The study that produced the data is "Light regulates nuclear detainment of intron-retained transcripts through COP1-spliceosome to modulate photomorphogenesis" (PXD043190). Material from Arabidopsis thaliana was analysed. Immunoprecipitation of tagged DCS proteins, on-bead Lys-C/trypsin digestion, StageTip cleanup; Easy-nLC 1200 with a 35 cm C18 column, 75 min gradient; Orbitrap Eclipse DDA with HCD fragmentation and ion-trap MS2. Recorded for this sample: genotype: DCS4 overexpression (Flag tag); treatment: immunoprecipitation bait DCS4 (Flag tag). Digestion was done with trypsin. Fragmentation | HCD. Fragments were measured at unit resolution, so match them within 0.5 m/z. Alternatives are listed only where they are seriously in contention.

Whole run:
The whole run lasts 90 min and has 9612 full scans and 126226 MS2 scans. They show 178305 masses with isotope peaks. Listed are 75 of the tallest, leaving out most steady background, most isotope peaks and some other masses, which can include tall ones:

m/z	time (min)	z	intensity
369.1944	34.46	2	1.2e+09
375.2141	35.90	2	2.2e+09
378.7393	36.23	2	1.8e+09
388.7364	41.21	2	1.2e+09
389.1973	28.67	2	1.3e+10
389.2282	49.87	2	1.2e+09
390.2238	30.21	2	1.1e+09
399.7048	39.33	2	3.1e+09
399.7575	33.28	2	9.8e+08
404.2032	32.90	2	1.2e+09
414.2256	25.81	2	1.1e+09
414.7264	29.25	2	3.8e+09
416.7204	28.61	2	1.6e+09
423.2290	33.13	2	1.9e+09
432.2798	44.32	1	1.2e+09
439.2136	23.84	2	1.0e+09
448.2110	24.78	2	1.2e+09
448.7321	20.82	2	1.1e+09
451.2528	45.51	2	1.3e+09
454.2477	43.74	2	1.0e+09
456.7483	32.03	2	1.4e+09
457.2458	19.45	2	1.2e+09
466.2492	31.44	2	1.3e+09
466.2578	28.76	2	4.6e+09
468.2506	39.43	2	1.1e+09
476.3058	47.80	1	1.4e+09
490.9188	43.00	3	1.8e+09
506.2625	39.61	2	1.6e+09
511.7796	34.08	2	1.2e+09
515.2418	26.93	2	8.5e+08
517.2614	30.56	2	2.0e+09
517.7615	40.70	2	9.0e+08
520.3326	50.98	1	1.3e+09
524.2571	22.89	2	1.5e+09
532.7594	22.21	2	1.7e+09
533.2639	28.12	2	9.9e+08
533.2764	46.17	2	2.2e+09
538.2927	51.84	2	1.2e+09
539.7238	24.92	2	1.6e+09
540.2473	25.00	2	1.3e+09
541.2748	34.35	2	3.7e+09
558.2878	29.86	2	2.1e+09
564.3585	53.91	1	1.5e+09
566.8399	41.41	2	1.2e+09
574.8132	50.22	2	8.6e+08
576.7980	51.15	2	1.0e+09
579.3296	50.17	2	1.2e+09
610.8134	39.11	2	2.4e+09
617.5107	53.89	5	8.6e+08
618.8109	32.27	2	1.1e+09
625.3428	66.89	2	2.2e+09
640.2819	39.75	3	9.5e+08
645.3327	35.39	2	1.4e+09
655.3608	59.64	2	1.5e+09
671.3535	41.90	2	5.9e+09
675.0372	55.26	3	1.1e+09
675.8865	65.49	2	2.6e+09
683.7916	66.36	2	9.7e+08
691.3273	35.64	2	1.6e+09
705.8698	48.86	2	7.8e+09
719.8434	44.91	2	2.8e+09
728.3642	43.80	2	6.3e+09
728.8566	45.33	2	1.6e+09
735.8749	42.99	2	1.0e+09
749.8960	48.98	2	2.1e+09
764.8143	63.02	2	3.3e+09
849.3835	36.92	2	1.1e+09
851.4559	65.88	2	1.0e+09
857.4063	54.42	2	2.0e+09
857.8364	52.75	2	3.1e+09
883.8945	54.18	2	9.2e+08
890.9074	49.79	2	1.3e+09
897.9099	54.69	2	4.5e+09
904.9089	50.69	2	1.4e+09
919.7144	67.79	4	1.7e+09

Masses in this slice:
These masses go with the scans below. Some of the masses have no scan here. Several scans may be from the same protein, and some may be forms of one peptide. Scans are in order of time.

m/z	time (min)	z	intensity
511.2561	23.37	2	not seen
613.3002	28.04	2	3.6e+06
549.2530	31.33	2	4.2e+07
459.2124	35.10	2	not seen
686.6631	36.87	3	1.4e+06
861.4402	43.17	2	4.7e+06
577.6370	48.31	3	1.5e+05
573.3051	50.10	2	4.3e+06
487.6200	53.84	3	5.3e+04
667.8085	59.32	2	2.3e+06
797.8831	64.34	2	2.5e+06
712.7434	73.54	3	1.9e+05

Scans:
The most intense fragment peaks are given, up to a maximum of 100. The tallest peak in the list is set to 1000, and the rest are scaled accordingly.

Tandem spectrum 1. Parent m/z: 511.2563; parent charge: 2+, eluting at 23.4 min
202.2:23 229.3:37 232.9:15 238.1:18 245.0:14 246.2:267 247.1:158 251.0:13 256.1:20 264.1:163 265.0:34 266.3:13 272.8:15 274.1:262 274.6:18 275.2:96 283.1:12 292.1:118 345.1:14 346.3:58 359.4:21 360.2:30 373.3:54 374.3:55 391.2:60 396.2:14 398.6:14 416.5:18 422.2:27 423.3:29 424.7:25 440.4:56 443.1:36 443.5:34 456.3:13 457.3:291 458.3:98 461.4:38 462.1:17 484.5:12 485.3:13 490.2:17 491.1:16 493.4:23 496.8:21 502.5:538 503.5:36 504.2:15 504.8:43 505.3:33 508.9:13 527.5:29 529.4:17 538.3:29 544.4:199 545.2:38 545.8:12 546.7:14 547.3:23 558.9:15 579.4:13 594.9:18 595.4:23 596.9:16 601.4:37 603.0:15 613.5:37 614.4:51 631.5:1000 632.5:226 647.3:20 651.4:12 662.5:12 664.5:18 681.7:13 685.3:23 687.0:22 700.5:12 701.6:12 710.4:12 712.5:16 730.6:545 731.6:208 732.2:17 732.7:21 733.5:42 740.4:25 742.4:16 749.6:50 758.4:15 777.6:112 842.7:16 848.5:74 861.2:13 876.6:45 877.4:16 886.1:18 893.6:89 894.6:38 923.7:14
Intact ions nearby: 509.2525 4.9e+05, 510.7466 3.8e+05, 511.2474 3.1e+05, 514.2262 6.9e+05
Peak identities: 631.5 y6; 730.6 y7; 502.5 prec-18(2+); 457.3 y4; 246.2 y2; 274.1 b2-18; 632.5 y6+i; 731.6 y7+i; 544.4 y5; 264.1 a2; 292.1 b2; 458.3 y4+i; 893.6 y8; 391.2 b3; 440.4 y4-17; 374.3 b3-17; 373.3 b3-18; 614.4 y6-17; 876.6 y8-17; 461.4 b4-17; 894.6 y8+i; 613.5 y6-18; 360.2 y3; 547.3 b5-18; 877.4 y8-17+i
Ranking:
1. QYVSSPNAR 0.99

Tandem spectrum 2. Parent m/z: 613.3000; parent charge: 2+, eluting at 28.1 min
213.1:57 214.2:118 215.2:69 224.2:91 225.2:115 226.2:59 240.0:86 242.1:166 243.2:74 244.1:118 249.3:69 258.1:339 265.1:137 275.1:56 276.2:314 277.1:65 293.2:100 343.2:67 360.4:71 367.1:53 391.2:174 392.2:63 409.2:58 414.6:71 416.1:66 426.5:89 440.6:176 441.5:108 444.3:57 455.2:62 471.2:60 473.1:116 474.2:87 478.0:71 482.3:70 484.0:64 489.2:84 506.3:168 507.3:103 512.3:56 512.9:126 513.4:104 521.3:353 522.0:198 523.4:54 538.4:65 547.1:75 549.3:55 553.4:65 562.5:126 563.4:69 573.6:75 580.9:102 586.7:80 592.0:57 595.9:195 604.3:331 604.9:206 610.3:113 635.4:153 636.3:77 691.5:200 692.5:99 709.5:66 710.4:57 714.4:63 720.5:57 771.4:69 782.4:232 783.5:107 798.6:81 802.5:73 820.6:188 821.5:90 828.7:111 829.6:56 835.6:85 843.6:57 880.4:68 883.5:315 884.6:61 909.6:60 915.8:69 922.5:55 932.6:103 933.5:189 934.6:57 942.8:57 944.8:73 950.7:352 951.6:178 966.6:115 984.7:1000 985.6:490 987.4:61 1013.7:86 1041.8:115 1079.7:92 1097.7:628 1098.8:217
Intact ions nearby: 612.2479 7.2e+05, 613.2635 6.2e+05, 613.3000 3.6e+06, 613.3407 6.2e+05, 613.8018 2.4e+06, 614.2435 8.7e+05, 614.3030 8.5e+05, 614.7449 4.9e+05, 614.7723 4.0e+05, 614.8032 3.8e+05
Peak identities: 984.7 y8; 1097.7 y9; 985.6 y8+i; 950.7 b8; 604.3 prec-18(2+); 883.5 y7; 276.2 y2; 782.4 y6; 1098.8 y9+i; 933.5 b8-17; 951.6 b8+i; 391.2 y3; 506.3 y4; 242.1 b2; 635.4 y5; 214.2 a2; 225.2 b2-17; 966.6 y8-18; 783.5 y6+i; 932.6 b8-18; 1079.7 b9; 224.2 b2-18; 426.5 b4-18; 835.6 b7; 636.3 y5+i; 392.2 y3+i; 884.6 y7+i; 934.6 b8-17+i; 444.3 b4; 720.5 b6
Ranking:
1. KLTTFEDDEK 0.99

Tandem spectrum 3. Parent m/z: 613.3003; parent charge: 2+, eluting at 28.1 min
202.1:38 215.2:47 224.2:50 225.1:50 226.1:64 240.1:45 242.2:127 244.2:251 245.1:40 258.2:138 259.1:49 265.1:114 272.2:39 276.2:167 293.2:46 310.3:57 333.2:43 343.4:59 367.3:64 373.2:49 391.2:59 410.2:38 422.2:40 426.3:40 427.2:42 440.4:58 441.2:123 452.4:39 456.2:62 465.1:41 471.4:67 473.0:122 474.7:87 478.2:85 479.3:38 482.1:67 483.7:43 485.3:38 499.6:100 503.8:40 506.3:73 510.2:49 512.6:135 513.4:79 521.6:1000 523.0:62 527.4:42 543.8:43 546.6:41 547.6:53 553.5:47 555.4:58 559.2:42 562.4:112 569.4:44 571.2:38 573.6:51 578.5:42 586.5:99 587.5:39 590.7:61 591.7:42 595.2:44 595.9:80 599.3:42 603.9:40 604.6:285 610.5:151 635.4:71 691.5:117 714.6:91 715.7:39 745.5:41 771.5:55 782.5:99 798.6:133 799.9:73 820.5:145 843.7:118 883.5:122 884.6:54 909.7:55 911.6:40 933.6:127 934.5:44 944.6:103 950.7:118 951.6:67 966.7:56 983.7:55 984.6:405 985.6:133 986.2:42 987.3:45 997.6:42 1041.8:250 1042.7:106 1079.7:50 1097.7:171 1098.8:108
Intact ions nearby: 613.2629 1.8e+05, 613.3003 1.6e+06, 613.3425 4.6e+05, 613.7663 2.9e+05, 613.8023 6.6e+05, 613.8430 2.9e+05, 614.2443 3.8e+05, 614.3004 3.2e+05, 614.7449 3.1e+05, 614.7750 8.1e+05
The same precursor as scan 2 and at about the same time. Shared peaks include that scan's y2, y3, y4, y5, y6, y7, y8 and y9.
Peak identities: 984.6 y8; 604.6 prec-18(2+); 1097.7 y9; 276.2 y2; 985.6 y8+i; 933.6 b8-17; 242.2 b2; 883.5 y7; 950.7 b8; 1098.8 y9+i; 782.5 y6; 506.3 y4; 635.4 y5; 951.6 b8+i; 343.4 b3; 391.2 y3; 884.6 y7+i; 573.6 b5-18; 934.5 b8-17+i
Ranking:
1. KLTTFEDDEK 0.99

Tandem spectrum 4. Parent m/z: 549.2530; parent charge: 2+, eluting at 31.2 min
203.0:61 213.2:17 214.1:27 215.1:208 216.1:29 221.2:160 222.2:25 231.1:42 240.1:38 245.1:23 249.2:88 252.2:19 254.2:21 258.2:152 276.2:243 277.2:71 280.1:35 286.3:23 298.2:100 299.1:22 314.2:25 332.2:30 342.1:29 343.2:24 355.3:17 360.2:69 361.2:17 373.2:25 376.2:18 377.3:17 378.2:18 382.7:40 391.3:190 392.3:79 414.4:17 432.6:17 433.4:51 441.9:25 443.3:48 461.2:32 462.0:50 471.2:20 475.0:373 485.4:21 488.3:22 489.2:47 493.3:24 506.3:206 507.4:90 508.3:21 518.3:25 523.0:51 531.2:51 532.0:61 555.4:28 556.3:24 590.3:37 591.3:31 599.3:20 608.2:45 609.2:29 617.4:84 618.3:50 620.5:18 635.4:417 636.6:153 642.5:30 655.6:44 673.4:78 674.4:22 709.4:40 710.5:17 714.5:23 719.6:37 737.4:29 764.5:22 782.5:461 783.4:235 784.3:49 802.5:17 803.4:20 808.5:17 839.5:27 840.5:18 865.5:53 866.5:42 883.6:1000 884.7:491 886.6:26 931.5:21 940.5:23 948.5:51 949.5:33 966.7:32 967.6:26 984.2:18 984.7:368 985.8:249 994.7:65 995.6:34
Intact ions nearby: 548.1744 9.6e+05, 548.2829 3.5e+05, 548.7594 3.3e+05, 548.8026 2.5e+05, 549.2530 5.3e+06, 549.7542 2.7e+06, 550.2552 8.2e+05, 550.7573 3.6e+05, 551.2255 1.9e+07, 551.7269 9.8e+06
Against scan 2, this peptide measures about 128.09 Da lighter. The peaks in common include scan 2's y2, y3, y4, y5, y6, y7 and y8.
Peak identities: 883.6 y7; 884.7 y7+i; 782.5 y6; 635.4 y5; 984.7 y8; 985.8 y8+i; 276.2 y2; 783.4 y6+i; 215.1 b2; 506.3 y4; 391.3 y3; 258.2 y2-18; 298.2 b3-18; 507.4 y4+i; 617.4 y5-18; 865.5 y7-18; 764.5 y6-18; 488.3 y4-18
Ranking:
1. LTTFEDDEK 0.99

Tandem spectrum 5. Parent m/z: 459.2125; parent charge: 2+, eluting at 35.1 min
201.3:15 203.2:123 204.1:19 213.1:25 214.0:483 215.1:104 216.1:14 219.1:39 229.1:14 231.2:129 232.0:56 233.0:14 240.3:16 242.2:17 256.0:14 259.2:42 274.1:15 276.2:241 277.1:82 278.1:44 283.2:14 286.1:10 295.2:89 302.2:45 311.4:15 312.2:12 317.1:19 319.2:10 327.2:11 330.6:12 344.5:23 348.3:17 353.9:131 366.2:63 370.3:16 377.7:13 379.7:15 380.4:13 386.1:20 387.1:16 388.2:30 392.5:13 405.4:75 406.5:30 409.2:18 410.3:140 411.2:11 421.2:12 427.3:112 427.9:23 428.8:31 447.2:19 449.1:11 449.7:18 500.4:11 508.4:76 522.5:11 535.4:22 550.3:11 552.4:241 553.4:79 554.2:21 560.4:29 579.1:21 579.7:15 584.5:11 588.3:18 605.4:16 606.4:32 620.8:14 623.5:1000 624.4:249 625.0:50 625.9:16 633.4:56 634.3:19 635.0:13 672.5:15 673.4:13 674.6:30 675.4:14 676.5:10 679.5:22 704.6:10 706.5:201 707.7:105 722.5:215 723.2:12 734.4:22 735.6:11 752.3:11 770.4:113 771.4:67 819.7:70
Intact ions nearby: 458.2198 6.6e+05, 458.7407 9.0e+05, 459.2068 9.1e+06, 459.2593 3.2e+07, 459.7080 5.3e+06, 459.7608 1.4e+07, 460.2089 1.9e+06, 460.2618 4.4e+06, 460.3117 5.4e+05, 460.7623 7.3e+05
Peak identities: 623.5 y5; 276.2 y2; 552.4 y4; 770.4 y6; 295.2 b2; 553.4 y4+i; 405.4 y3; 771.4 y6+i; 366.2 b3; 259.2 y2-17; 606.4 y5-17; 388.2 y3-17
Ranking:
1. FM(ox)AFETR 0.99

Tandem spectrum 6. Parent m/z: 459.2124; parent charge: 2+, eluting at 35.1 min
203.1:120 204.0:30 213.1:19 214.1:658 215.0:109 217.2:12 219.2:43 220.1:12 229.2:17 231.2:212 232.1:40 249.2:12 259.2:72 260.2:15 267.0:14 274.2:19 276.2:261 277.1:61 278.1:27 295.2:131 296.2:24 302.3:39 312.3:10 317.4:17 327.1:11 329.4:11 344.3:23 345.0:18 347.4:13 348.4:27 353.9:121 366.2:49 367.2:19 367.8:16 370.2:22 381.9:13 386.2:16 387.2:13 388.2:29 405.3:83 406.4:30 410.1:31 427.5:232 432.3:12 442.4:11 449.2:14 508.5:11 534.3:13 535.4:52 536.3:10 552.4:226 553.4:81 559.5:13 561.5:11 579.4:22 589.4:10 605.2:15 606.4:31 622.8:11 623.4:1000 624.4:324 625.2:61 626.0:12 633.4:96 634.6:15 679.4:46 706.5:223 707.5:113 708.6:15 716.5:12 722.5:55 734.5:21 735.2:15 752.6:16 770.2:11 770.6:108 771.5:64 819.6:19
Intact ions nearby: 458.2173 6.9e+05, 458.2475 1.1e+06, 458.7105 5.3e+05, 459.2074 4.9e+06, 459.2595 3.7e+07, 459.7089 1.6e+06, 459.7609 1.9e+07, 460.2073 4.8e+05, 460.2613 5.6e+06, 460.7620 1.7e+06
Same precursor as scan 5 and at about the same time. The peaks in common include scan 5's b2, b3, y2, y3, y4, y5 and y6.
Peak identities: 623.4 y5; 624.4 y5+i; 276.2 y2; 552.4 y4; 295.2 b2; 770.6 y6; 405.3 y3; 553.4 y4+i; 259.2 y2-17; 771.5 y6+i; 535.4 y4-17; 366.2 b3; 606.4 y5-17; 406.4 y3+i; 388.2 y3-17; 348.4 b3-18; 536.3 y4-17+i
Ranking:
1. FM(ox)AFETR 0.99

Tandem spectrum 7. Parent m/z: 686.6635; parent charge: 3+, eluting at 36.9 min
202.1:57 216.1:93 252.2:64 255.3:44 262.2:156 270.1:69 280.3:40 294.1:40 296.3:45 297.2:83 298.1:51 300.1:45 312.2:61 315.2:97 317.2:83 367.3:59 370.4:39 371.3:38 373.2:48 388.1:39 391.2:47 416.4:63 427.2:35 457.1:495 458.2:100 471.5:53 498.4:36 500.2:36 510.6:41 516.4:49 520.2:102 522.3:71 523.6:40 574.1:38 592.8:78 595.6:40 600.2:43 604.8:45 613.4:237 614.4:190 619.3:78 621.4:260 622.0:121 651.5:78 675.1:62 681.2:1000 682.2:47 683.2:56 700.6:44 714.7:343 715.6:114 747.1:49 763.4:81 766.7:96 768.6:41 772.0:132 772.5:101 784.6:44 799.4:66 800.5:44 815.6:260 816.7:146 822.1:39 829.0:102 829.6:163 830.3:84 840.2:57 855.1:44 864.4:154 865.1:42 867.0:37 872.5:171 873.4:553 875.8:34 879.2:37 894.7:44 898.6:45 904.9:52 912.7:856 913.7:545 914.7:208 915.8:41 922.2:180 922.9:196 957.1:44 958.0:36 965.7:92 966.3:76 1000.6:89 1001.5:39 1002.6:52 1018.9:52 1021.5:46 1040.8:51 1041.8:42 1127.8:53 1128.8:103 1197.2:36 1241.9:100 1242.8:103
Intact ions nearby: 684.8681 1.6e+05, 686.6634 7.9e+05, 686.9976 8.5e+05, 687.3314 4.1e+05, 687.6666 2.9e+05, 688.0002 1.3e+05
Peak identities: 912.7 y8; 913.7 y8+i; 457.1 y8(2+); 714.7 y13(2+); 621.4 y12(2+); 815.6 y7; 613.4 b6-18 or b12-18(2+); 922.2 y17(2+); 872.5 y16(2+); 262.2 y2; 816.7 y7+i; 772.0 y14(2+); 829.0 y15(2+); 520.2 y4; 1241.9 y12; 315.2 b3; 216.1 b2; 965.7 y18(2+); 1000.6 b10-18; 297.2 b3-18; 619.3 y5; 799.4 b7-18; 1127.8 y10; 1040.8 y9; 516.4 b5; 391.2 y3; 1041.8 y9+i; 1001.5 b10-18+i
Ranking:
1. QSVSNDWGGSKPPVVEEDK 0.99

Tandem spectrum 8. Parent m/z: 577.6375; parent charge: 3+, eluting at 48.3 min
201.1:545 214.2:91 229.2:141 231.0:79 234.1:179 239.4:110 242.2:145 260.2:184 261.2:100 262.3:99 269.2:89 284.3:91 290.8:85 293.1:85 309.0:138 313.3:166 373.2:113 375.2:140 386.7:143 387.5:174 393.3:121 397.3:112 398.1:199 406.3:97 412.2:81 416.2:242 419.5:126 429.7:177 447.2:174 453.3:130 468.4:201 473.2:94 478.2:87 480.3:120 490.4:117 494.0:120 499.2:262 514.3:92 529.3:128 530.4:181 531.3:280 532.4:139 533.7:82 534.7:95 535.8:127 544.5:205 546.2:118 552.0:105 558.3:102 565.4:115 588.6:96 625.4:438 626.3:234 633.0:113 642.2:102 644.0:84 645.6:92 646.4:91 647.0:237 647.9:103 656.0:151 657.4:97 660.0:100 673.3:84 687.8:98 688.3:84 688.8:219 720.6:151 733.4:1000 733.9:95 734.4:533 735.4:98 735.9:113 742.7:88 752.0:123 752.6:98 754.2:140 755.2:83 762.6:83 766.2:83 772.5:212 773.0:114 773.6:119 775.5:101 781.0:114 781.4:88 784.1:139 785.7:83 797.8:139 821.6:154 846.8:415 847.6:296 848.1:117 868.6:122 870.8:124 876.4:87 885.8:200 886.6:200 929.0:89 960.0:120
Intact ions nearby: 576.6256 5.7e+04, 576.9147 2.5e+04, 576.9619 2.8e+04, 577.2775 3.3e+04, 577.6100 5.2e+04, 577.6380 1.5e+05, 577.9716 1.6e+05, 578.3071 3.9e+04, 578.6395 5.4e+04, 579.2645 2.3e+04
Peak identities: 733.4 y7; 201.1 a2; 625.4 b6; 846.8 y8; 531.3 y5; 626.3 b6+i; 772.5 b7; 260.2 y2; 229.2 b2; 752.0 y14(2+); 480.3 y9(2+)
Ranking:
1. DLKPGNM(ox)LISDDGVLK 0.99

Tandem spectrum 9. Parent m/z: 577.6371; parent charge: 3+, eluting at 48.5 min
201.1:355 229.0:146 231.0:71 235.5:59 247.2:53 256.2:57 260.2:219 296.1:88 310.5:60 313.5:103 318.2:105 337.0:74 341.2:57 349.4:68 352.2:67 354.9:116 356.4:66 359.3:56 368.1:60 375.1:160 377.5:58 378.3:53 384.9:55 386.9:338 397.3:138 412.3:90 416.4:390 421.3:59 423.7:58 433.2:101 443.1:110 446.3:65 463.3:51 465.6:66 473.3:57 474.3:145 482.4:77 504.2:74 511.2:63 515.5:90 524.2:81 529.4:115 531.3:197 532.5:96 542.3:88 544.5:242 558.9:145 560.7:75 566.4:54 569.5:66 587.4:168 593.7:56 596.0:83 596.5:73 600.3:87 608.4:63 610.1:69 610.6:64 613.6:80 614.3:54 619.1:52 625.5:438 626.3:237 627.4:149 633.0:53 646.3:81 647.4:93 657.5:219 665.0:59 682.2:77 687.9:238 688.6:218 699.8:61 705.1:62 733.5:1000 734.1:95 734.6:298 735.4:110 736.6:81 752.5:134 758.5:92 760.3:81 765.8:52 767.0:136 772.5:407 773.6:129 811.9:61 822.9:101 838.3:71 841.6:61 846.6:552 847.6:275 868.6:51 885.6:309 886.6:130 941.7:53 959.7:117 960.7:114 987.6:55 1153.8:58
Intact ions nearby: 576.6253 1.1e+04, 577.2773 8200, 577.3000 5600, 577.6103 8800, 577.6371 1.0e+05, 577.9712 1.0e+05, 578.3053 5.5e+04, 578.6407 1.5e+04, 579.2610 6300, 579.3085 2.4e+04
Same precursor as scan 8 and at about the same time. The peaks in common include scan 8's b6, b7, y2, y5, y7 and y8.
Peak identities: 733.5 y7; 846.6 y8; 625.5 b6; 772.5 b7; 416.4 y4; 201.1 a2; 386.9 b7(2+); 885.6 b8; 847.6 y8+i; 687.9 y13(2+); 260.2 y2; 531.3 y5; 886.6 b8+i; 773.6 b7+i; 959.7 y9; 313.5 b6(2+); 646.3 y6; 608.4 b6-17; 868.6 b8-17
Ranking:
1. DLKPGNM(ox)LISDDGVLK 0.99

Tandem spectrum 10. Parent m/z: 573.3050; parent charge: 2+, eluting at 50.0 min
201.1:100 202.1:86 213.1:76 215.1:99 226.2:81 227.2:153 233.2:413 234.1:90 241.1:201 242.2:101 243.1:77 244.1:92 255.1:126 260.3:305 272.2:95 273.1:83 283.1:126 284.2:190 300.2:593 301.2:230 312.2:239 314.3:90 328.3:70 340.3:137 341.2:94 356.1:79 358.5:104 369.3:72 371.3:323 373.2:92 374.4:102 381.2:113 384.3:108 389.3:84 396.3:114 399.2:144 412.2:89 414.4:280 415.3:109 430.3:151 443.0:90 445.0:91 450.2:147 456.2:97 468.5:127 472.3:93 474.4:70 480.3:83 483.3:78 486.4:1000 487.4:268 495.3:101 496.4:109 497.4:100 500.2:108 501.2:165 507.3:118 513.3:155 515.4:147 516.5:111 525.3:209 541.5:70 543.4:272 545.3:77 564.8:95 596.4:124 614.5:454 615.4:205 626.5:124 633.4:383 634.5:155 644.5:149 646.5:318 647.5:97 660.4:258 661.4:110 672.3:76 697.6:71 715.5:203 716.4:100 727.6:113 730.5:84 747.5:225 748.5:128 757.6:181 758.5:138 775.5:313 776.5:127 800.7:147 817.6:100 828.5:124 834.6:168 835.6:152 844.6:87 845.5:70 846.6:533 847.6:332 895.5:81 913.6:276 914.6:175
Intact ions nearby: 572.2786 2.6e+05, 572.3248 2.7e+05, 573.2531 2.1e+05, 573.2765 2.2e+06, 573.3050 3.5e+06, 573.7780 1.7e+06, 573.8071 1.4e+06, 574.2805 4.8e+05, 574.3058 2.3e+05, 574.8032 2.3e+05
Peak identities: 300.2 b3; 846.6 y8; 233.2 y2; 847.6 y8+i; 371.3 b4; 646.5 y6; 775.5 y7; 913.6 b9; 914.6 b9+i; 776.5 y7+i; 828.5 y8-18; 647.5 y6+i; 272.2 a3; 895.5 b9-18; 483.3 b5-17; 672.3 b7; 328.3 y3-18; 474.4 y4
Ranking:
1. DALAEGDKITL 0.99

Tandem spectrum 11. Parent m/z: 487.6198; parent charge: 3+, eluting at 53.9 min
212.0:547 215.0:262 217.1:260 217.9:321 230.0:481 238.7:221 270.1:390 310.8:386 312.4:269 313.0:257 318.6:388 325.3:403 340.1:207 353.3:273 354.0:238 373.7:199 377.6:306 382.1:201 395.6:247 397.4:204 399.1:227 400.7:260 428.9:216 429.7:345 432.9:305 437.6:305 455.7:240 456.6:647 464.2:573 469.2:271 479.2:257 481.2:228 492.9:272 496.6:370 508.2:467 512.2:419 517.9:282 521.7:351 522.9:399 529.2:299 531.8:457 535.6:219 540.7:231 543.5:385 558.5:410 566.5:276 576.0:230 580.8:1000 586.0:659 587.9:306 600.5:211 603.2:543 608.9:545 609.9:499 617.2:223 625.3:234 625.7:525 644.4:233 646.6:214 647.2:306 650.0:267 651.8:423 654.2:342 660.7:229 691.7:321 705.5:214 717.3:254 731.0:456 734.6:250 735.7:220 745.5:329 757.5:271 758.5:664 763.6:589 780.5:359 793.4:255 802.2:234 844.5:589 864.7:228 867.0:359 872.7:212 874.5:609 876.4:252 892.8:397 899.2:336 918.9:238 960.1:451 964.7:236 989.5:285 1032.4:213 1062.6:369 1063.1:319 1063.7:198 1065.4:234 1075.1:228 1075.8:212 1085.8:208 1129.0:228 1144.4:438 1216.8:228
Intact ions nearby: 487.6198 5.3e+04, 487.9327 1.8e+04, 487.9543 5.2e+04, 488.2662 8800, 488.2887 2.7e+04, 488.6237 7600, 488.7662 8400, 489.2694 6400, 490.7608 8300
Peak identities: 580.8 b11(2+); 456.6 y5; 763.6 b7; 464.2 b4; 608.9 b12(2+); 531.8 b10(2+); 1062.6 b10; 1216.8 b12; 646.6 b6-18
Ranking:
1. THKPLSVELGPGIL 0.98

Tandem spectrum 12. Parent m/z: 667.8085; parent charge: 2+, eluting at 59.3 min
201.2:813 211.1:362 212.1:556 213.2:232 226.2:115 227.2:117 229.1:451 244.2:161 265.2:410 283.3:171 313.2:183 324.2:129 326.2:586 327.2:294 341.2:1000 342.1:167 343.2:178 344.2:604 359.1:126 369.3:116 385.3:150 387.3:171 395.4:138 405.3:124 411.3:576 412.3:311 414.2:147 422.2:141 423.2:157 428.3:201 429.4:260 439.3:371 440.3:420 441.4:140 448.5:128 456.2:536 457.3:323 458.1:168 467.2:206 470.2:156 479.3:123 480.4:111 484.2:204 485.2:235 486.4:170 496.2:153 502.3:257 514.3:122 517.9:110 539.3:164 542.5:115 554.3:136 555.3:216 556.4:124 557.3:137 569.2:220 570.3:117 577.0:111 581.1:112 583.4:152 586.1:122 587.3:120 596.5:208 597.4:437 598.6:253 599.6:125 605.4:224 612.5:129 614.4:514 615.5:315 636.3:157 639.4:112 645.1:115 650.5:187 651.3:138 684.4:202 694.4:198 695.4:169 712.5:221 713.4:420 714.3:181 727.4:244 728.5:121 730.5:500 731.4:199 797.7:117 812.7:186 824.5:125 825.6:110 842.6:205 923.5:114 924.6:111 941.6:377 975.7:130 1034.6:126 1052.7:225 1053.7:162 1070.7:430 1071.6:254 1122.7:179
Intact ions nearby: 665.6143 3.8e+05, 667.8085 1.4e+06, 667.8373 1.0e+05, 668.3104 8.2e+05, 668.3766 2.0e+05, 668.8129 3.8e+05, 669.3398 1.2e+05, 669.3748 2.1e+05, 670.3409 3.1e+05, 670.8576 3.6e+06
Peak identities: 201.2 a2; 344.2 b3; 326.2 b3-18; 730.5 b7; 229.1 b2; 597.4 b6-18; 1070.7 b10; 265.2 y2; 941.6 b9; 439.3 b4-18; 211.1 b2-18; 429.4 a4; 1071.6 b10+i; 605.4 y5; 712.5 b7-18; 731.4 b7+i; 514.3 b5; 923.5 b9-18
Ranking:
1. EVDIGTDPNEVF 0.99

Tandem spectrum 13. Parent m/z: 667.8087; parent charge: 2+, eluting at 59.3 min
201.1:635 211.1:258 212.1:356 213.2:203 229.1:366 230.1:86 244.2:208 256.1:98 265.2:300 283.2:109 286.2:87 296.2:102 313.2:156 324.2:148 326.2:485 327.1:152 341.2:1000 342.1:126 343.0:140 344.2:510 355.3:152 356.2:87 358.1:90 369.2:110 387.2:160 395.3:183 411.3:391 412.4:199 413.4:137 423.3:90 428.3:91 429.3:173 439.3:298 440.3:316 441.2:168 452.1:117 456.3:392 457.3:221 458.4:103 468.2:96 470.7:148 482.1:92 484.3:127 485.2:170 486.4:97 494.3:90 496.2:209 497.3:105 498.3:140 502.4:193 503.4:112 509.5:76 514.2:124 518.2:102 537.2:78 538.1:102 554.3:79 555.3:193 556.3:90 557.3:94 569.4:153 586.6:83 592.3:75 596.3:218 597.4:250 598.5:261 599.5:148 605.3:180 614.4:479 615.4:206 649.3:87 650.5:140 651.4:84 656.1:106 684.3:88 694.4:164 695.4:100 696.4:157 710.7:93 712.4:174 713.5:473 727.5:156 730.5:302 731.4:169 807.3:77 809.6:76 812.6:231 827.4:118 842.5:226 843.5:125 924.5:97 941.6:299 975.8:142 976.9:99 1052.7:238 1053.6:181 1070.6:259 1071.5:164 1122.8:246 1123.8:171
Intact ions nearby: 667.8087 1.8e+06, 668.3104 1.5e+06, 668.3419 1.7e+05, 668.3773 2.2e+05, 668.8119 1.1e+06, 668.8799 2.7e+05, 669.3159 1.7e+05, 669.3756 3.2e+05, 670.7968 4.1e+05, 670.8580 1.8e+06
Same precursor as scan 12 and at about the same time. Recurring here: that scan's b2, b3, b5, b7, b9, b10, y2 and y5.
Peak identities: 201.1 a2; 344.2 b3; 326.2 b3-18; 229.1 b2; 730.5 b7; 265.2 y2; 941.6 b9; 439.3 b4-18; 1070.6 b10; 211.1 b2-18; 597.4 b6-18; 496.2 b5-18; 605.3 y5; 712.4 b7-18; 429.3 a4; 731.4 b7+i; 1071.5 b10+i; 514.2 b5; 827.4 b8; 924.5 b9-17; 809.6 b8-18
Ranking:
1. EVDIGTDPNEVF 0.99

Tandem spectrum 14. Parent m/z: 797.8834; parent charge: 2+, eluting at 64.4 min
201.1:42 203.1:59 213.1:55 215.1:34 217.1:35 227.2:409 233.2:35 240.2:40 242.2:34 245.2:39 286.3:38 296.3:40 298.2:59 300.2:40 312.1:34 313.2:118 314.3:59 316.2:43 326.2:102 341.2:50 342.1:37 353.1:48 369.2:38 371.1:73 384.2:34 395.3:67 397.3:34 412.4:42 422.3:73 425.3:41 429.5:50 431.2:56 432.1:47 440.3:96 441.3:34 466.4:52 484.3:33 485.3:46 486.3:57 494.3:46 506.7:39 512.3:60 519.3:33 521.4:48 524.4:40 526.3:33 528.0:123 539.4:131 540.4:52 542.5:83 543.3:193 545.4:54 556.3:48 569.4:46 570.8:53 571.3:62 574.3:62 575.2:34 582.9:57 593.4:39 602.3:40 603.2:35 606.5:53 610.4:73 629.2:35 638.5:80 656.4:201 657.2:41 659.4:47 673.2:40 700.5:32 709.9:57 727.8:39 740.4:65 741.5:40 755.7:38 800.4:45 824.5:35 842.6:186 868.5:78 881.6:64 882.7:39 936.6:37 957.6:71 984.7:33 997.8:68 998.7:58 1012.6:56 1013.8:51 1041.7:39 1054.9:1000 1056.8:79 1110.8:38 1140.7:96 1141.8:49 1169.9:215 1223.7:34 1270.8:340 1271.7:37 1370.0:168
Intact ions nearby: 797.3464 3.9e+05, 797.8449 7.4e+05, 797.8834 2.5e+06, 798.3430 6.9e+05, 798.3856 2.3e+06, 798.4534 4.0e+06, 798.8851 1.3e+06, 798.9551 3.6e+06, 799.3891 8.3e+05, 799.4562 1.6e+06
Peak identities: 539.4 b6; 313.2 y2; 440.3 b5; 1140.7 b13; 638.5 b7; 868.5 y9-18; 610.4 a7; 422.3 b5-18; 957.6 y10; 881.6 b10; 512.3 y5; 1012.6 b11; 540.4 b6+i; 341.2 b4; 1141.8 b13+i; 521.4 b6-18; 494.3 y5-18; 412.4 a5; 882.7 b10+i; 824.5 b9; 384.2 y3; 441.3 b5+i
Ranking:
1. VSGPVVVADGMAGAAMY 0.90

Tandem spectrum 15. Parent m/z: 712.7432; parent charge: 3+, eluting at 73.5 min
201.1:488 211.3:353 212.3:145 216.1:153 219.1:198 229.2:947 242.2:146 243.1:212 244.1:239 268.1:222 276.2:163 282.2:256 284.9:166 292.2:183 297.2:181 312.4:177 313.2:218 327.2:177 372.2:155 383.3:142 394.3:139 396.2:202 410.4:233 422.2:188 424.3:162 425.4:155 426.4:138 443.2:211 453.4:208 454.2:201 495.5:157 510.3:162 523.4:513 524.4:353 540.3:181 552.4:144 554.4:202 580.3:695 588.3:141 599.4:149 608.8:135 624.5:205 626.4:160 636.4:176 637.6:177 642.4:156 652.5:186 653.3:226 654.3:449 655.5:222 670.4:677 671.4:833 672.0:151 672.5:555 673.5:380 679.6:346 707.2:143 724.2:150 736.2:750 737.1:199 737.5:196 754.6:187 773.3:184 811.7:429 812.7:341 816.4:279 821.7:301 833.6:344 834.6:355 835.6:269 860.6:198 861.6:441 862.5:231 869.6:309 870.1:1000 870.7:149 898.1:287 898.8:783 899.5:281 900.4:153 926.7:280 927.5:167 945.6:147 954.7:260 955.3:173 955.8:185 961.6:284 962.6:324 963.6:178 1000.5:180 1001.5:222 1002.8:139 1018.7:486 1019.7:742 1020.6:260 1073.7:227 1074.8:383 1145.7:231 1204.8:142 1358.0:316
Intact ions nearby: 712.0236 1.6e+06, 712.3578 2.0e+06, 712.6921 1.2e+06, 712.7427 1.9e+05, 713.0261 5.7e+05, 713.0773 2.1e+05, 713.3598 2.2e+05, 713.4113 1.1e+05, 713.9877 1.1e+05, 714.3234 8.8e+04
Peak identities: 229.2 b2; 736.2 y13(2+); 580.3 y16(3+); 201.1 a2; 811.7 y7; 211.3 b2-18; 679.6 y12(2+); 1358.0 y12; 869.6 y16(2+); 898.1 y17(2+); 926.7 y8; 954.7 y18(2+); 1073.7 y9; 624.5 y5-17; 754.6 y6; 927.5 y8+i; 495.5 y4-18; 707.2 prec-18(3+)
Ranking:
1. VELGPGILGNIFDGIQRPLK 0.99

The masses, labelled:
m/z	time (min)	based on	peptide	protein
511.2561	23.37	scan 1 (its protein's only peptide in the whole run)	QYVSSPNAR	hypothetical protein (A0A178WPD2) (rests on one peptide)
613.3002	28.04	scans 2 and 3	KLTTFEDDEK	VHA-A
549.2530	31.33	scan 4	LTTFEDDEK	VHA-A
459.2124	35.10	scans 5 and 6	FM(ox)AFETR	B''ALPHA (or a close relative)
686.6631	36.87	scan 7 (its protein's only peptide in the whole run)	QSVSNDWGGSKPPVVEEDK	SNX2A (or a close relative) (rests on one peptide)
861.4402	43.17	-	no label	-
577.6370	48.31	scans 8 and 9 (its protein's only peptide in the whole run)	DLKPGNM(ox)LISDDGVLK	CDKF-1 (rests on one peptide)
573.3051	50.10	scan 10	DALAEGDKITL	VHA-A
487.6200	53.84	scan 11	THKPLSVELGPGIL	VHA-A
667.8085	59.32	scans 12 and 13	EVDIGTDPNEVF	At5g58330
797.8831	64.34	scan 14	VSGPVVVADGMAGAAMY	VHA-A
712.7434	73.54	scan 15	VELGPGILGNIFDGIQRPLK	VHA-A

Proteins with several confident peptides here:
- Scans 2, 3, 4, 10, 11, 14 and 15: 6 peptides of V-type proton ATPase catalytic subunit A (VHA-A, O23654). These scans cover residues 8-17, 27-43, 85-110 and 502-512 of its 623 residues.